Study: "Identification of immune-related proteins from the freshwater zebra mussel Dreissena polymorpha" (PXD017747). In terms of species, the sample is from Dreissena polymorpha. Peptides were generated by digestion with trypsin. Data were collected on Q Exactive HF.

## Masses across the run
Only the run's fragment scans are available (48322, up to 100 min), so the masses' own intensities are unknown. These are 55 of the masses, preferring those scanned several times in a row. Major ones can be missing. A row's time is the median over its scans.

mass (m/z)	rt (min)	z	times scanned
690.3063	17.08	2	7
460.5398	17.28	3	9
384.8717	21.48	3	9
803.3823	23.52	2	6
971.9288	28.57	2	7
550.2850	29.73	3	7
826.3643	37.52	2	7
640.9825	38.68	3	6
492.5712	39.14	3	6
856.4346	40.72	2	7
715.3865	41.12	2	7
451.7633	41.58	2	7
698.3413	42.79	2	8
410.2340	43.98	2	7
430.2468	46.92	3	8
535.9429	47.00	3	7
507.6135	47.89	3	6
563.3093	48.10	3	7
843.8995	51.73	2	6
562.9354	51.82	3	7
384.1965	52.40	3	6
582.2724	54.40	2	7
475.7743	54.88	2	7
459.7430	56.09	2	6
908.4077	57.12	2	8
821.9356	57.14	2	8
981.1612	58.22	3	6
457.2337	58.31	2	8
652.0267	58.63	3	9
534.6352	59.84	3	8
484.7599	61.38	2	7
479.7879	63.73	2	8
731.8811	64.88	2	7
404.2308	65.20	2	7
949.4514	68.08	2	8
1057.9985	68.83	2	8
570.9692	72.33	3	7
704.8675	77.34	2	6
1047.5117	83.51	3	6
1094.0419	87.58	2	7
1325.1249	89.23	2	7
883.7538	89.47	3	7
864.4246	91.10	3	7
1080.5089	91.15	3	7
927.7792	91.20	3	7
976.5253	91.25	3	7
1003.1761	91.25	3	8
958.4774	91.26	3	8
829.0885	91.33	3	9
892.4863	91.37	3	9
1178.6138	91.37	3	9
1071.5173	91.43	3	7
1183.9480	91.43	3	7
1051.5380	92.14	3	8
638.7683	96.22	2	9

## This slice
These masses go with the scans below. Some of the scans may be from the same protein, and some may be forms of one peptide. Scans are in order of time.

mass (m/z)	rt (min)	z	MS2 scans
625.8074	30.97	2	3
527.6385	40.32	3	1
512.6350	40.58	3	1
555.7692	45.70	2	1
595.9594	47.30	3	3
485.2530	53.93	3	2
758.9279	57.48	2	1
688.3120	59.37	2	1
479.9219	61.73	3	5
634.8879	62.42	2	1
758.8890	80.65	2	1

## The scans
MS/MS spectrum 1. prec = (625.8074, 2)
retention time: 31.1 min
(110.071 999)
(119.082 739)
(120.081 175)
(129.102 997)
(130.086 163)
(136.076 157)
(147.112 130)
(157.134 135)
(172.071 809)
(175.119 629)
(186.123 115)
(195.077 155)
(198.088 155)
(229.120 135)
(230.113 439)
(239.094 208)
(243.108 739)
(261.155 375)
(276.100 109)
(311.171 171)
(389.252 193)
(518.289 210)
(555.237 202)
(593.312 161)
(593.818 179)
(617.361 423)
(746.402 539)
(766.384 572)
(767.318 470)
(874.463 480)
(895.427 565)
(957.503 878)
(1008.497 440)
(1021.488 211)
Rank 1: TQM[+15.9949]QEVETLR
ID confidence: secure
Source protein: C1q domain-containing protein (DPMN_154578, A0A9D4FLD1)
Peak identities:
175.119,y1
230.113,b2
389.252,y3
518.289,y4
617.361,y5
746.402,y6
874.463,y7
957.503,y8-CH4SO
1021.488,y8

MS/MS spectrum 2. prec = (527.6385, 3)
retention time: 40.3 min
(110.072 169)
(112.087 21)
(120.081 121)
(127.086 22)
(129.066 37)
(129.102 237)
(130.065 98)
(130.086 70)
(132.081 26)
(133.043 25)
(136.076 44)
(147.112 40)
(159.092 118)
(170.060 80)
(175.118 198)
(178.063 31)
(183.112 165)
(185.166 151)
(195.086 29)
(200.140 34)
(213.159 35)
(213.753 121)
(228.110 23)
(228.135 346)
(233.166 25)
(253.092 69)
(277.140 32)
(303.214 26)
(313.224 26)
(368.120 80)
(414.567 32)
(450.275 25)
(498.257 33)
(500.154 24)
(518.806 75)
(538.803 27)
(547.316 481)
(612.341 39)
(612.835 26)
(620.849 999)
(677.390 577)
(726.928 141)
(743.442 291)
Rank 1: GAVIFGHRPVAITSR
ID confidence: secure
Source protein: Heat shock 70 kDa protein (DPMN_116257, A0A9D4KMT0)
Peak identities:
110.072,imm. H
112.087,imm. R-NH3
120.081,imm. F
129.066,b2
175.118,y1
185.166,internal VI-CO
195.086,internal GH
200.140,a3
213.159,internal VI
228.135,b3
450.275,y8^2
498.257,internal FGHR
518.806,y9^2
538.803,y10-NH3^2
547.316,y5
612.341,y11-NH3^2
620.849,y11^2
677.390,y12^2
726.928,y13^2
743.442,y7

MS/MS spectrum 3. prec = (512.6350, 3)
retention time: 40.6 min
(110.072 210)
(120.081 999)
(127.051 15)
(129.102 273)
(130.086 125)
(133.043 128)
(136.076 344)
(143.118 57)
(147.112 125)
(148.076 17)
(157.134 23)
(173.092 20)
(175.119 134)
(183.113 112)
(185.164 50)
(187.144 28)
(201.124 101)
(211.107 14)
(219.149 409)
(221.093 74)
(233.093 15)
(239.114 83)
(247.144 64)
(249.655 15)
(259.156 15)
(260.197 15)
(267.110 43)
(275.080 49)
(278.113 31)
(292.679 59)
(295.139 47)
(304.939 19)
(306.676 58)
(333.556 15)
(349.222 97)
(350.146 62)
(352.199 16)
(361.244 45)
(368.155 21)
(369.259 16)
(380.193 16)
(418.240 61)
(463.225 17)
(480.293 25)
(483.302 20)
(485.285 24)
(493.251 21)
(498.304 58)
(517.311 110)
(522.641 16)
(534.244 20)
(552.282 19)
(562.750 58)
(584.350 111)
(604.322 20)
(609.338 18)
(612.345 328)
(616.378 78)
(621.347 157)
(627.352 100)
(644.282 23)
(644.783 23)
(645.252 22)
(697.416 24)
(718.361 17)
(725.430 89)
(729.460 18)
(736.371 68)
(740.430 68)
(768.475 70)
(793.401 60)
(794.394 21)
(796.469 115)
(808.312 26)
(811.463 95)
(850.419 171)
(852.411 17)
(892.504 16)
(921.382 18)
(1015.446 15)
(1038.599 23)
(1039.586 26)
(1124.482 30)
Rank 1: VIRNELALEHTLK
ID confidence: favoured
Other contenders: VLRNELALEHTLK [outside chance]
I/L variants: identical fragment masses.
Source protein: C1q domain-containing protein (DPMN_141377, A0A9D4G9C8)
Peak identities, taking the likeliest candidate:
110.072,imm. H
129.102,y1-H2O
130.086,y1-NH3
147.112,y1
185.164,a2
249.655,y4^2
260.197,y2
306.676,b5^2
350.146,internal EHT-H2O
352.199,internal HTL
361.244,y3
368.155,internal EHT
369.259,b3
380.193,internal LEH
480.293,y4-H2O
483.302,b4
498.304,y4
584.350,a5
609.338,y5-H2O
612.345,b5
627.352,y5
725.430,b6
740.430,y6
768.475,a7
796.469,b7
811.463,y7
1038.599,b9

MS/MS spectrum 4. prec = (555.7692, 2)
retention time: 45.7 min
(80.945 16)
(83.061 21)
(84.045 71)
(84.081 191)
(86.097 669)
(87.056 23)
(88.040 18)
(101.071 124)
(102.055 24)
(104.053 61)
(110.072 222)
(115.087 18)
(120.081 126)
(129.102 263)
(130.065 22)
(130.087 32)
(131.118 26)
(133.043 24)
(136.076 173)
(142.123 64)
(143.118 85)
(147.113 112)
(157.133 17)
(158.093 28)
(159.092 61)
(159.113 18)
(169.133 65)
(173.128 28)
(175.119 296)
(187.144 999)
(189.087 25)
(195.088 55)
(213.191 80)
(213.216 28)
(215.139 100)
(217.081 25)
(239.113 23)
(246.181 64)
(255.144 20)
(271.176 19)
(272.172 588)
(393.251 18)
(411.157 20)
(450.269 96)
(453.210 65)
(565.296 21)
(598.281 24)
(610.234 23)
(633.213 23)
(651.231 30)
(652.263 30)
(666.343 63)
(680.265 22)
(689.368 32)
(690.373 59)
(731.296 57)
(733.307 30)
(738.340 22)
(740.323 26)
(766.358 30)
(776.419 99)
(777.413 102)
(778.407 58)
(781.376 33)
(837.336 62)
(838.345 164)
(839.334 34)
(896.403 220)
Rank 1: TIDDTDGFVK
ID confidence: secure
Source protein: Dihydrolipoyl dehydrogenase (DPMN_117738, A0A9D4GJK4)
Peak identities:
84.081,imm. K-NH3
86.097,imm. L/I
88.040,imm. D
120.081,imm. F
129.102,y1-H2O
130.087,y1-NH3
147.113,y1
187.144,a2
215.139,b2
246.181,y2
393.251,y3
450.269,y4
565.296,y5
666.343,y6
781.376,y7
896.403,y8

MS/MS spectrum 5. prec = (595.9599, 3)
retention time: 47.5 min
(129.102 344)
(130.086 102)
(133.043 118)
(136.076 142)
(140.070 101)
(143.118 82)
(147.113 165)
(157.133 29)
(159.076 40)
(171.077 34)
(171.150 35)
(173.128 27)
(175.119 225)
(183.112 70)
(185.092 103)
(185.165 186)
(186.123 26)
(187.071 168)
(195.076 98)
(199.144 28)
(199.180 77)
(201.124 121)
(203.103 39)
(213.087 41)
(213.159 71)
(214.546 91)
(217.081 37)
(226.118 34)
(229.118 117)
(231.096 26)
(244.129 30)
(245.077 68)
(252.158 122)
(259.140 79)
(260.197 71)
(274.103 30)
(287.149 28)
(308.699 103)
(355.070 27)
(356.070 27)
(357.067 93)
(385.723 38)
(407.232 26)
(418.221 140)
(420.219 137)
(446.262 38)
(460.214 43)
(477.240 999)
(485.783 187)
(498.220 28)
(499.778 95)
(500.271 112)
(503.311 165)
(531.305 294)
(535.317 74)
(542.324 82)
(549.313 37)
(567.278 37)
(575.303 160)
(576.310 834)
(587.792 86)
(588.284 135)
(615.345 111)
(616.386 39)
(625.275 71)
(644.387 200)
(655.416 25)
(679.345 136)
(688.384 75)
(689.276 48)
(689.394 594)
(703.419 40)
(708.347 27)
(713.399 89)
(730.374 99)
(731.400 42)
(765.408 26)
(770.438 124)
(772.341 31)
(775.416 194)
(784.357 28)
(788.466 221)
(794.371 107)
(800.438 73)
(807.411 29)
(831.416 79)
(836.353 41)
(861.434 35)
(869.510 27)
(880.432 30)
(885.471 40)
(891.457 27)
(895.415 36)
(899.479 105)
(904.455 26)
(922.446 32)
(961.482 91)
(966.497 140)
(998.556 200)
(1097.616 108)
Rank 1: EAYTKETGESIEDAIK via the M+2 peak
ID confidence: probable
Source protein: Heat shock 70 kDa protein (DPMN_116257, A0A9D4KMT0)
Peak identities:
129.102,y1-H2O
130.086,y1-NH3
136.076,imm. Y
147.113,y1
260.197,y2
446.262,y4
575.303,y5
576.310,y5 iso1
688.384,y6
775.416,y7
904.455,y8
961.482,y9

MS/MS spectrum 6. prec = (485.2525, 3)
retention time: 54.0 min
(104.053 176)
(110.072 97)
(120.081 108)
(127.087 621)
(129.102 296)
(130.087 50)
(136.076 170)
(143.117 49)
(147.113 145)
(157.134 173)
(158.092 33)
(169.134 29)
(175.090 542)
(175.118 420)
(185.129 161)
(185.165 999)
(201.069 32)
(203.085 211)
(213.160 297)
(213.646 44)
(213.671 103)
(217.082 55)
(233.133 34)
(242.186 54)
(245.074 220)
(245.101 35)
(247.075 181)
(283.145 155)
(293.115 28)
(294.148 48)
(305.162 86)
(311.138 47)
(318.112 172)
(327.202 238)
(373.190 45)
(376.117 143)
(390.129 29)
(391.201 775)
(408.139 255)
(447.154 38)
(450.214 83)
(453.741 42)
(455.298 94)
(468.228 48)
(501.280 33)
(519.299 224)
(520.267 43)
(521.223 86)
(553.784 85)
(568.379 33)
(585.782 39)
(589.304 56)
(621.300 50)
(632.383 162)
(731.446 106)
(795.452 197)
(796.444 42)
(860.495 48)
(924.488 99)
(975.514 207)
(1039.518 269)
Rank 1: VLAMDEYM[+15.9949]KPIK
ID confidence: favoured
Peak identities:
104.053,imm. M
129.102,y1-H2O
130.087,y1-NH3
136.076,imm. Y
147.113,y1
185.165,a2
213.160,b2
242.186,y2-H2O
318.112,internal AMD
373.190,internal M[+15.9949]KP
376.117,internal MDE
390.129,internal DEY-H2O
408.139,internal DEY
447.154,internal AMDE
453.741,y7-H2O^2
520.267,y8^2
553.784,y9-CH4SO^2
585.782,y9^2
589.304,y10-CH4SO^2
621.300,y10^2
632.383,y5
731.446,y6-CH4SO
795.452,y6
860.495,y7-CH4SO
924.488,y7
975.514,y8-CH4SO
1039.518,y8

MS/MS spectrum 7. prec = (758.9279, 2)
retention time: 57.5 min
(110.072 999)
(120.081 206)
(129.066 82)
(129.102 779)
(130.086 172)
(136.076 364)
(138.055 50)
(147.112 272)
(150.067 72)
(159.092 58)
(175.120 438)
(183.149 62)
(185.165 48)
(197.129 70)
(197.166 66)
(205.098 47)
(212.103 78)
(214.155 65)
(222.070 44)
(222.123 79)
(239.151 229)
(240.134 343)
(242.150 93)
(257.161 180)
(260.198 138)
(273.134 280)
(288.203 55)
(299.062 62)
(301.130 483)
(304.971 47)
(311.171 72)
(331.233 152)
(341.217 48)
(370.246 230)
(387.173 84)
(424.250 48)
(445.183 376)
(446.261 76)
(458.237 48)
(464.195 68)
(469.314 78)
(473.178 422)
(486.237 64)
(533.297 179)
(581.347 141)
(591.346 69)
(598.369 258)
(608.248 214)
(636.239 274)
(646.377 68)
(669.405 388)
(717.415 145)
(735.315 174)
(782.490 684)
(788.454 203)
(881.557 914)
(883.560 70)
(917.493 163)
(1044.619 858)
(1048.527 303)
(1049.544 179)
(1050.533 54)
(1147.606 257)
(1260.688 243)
Rank 1: KQIVMEAALSDAIK
ID confidence: secure
Source protein: C1q domain-containing protein (DPMN_141377, A0A9D4G9C8)
Peak identities:
129.102,y1-H2O
130.086,y1-NH3
147.112,y1
239.151,b2-H2O
240.134,b2-NH3
257.161,b2
260.198,y2
331.233,y3
341.217,internal QIV
370.246,b3
446.261,y4
469.314,b4
533.297,y5
646.377,y6
717.415,y7
788.454,y8
917.493,y9
1048.527,y10
1147.606,y11
1260.688,y12

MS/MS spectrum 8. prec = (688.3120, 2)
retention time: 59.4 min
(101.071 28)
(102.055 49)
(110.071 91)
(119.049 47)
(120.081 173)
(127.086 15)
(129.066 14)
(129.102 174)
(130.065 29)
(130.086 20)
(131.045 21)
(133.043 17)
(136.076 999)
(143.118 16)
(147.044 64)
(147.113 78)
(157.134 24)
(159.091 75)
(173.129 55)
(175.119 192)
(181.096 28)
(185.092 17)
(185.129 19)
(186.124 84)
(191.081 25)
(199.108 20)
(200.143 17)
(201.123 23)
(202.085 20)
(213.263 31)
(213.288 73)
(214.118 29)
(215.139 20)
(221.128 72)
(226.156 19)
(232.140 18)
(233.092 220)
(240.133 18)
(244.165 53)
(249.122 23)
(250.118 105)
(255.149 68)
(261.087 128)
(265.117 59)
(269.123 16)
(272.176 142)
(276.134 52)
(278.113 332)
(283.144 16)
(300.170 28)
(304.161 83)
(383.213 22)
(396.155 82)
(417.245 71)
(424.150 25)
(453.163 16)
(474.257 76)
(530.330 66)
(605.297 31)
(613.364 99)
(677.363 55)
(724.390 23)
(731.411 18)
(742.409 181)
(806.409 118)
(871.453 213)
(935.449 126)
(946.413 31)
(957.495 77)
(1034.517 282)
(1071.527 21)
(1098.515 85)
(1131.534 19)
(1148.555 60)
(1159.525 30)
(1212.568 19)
Rank 1: YNYEEM[+15.9949]LLER
ID confidence: secure
Source protein: C1q domain-containing protein (DPMN_141377, A0A9D4G9C8)
Peak identities:
102.055,imm. E
136.076,imm. Y
175.119,y1
250.118,a2
261.087,b2-NH3
278.113,b2
304.161,y2
417.245,y3
424.150,b3-NH3
530.330,y4
613.364,y5-CH4SO
677.363,y5
742.409,y6-CH4SO
806.409,y6
871.453,y7-CH4SO
935.449,y7
1034.517,y8-CH4SO
1098.515,y8
1148.555,y9-CH4SO
1212.568,y9

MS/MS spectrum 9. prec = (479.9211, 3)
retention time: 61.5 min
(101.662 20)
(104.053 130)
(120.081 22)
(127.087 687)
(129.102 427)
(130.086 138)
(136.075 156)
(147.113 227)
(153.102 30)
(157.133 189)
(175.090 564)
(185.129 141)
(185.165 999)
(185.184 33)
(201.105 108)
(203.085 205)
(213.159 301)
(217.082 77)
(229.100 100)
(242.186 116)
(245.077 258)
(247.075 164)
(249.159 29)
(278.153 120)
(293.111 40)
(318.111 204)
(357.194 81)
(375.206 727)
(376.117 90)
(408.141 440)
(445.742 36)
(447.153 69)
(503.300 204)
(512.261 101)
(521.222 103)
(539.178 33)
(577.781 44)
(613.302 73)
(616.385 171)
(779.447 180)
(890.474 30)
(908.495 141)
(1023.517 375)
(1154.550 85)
Rank 1: VLAMDEYMKPIK
ID confidence: favoured
Peak identities:
104.053,imm. M
129.102,y1-H2O
130.086,y1-NH3
136.075,imm. Y
147.113,y1
185.165,a2
213.159,b2
242.186,y2-H2O
318.111,internal AMD
357.194,internal MKP
376.117,internal MDE
408.141,internal DEY
445.742,y7-H2O^2
447.153,internal AMDE
512.261,y8^2
539.178,internal MDEY
577.781,y9^2
613.302,y10^2
616.385,y5
779.447,y6
890.474,y7-H2O
908.495,y7
1023.517,y8
1154.550,y9

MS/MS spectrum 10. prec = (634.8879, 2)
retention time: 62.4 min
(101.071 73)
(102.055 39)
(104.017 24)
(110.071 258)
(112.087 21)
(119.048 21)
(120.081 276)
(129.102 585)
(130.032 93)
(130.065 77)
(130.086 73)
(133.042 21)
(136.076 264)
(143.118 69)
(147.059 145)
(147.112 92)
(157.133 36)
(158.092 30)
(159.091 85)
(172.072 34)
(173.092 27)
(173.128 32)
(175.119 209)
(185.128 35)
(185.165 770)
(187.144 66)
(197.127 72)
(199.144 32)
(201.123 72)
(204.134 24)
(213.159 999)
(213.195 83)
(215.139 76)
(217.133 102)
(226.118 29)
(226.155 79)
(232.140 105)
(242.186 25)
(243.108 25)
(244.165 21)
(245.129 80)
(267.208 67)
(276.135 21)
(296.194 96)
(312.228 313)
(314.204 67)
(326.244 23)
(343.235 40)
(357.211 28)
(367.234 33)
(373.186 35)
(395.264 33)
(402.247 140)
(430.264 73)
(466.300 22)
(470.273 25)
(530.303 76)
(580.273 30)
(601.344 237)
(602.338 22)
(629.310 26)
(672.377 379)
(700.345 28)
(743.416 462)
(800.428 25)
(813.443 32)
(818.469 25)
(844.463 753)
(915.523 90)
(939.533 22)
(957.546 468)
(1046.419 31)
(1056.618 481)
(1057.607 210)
Rank 1: IVVLTAAAQGIGR
ID confidence: secure
Source protein: Dehydrogenase/reductase SDR family member 6 (DPMN_040929, A0A9D4CWX6)
Peak identities:
101.071,imm. Q
112.087,imm. R-NH3
158.092,y1-NH3
173.092,internal TA
175.119,y1
185.165,a2
187.144,internal LT-CO
197.127,internal LT-H2O
199.144,internal VV
213.159,b2
215.139,internal LT
232.140,y2
296.194,internal VLT-H2O
312.228,b3
314.204,internal VLT
357.211,internal LTAA
402.247,y4
470.273,y10-H2O^2
530.303,y5
601.344,y6
672.377,y7
743.416,y8
844.463,y9
939.533,y10-H2O
957.546,y10
1056.618,y11

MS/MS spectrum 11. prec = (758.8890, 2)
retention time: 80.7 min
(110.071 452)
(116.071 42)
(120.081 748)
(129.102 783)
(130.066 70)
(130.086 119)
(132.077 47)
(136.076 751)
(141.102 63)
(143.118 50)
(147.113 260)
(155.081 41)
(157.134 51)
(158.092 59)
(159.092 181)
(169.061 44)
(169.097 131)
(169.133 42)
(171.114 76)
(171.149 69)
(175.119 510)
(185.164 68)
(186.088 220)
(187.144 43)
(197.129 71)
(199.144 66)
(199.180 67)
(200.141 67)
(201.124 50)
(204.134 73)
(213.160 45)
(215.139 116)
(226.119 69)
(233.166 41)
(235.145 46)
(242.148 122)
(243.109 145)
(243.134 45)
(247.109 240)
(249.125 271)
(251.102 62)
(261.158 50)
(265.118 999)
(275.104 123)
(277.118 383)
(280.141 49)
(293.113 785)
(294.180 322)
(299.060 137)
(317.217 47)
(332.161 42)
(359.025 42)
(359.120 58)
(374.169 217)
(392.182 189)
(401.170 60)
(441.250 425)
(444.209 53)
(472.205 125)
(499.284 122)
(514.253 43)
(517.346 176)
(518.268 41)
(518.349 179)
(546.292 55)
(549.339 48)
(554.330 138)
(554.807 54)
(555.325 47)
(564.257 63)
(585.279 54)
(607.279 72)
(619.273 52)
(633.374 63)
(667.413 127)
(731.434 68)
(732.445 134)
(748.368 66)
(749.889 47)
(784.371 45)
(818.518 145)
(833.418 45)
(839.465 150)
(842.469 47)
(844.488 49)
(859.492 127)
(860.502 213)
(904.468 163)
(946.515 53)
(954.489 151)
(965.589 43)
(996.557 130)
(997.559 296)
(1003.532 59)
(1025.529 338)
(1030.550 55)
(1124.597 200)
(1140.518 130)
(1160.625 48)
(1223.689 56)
Rank 1: EYVVADGDIIFFK via the M+1 peak
ID confidence: secure
Source protein: Obg-like ATPase 1 (DPMN_128752, A0A9D4H1F8)
Peak identities:
120.081,imm. F
129.102,y1-H2O
130.086,y1-NH3
136.076,imm. Y
143.118,internal VA-CO
147.113,y1
171.114,internal VA
171.149,internal VV-CO
199.144,internal VV
233.166,internal IF-CO
261.158,internal IF
265.118,a2
275.104,b2-H2O
293.113,b2
294.180,y2
359.120,internal ADGD
374.169,b3-H2O
392.182,b3
441.250,y3
554.330,y4
667.413,y5
839.465,y7
954.489,y8
1025.529,y9
1124.597,y10

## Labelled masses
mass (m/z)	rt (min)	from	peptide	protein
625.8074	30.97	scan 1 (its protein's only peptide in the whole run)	TQM[+15.9949]QEVETLR	C1q domain-containing protein (A0A9D4FLD1) (rests on one peptide)
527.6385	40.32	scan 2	GAVIFGHRPVAITSR	Heat shock 70 kDa protein (A0A9D4KMT0)
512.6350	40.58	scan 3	VIRNELALEHTLK (I or L uncertain)	C1q domain-containing protein (A0A9D4G9C8)
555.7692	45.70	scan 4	TIDDTDGFVK	Dihydrolipoyl dehydrogenase (A0A9D4GJK4)
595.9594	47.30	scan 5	EAYTKETGESIEDAIK via the M+2 peak	Heat shock 70 kDa protein (A0A9D4KMT0)
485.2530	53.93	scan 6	VLAMDEYM[+15.9949]KPIK (uncertain)	-
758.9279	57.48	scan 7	KQIVMEAALSDAIK	C1q domain-containing protein (A0A9D4G9C8)
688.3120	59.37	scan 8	YNYEEM[+15.9949]LLER	C1q domain-containing protein (A0A9D4G9C8)
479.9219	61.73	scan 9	VLAMDEYMKPIK (uncertain)	-
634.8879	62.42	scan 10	IVVLTAAAQGIGR	Dehydrogenase/reductase SDR family member 6 (A0A9D4CWX6)
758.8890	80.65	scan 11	EYVVADGDIIFFK via the M+1 peak	Obg-like ATPase 1 (A0A9D4H1F8)

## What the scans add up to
- Scans 2 and 5: 2 peptides of Heat shock 70 kDa protein (DPMN_116257, A0A9D4KMT0). These scans cover residues 328-343 and 433-447 of its 584 residues.
- Scans 3, 7 and 8: 3 peptides of C1q domain-containing protein (DPMN_141377, A0A9D4G9C8). These scans cover residues 27-49 and 82-95 of its 287 residues.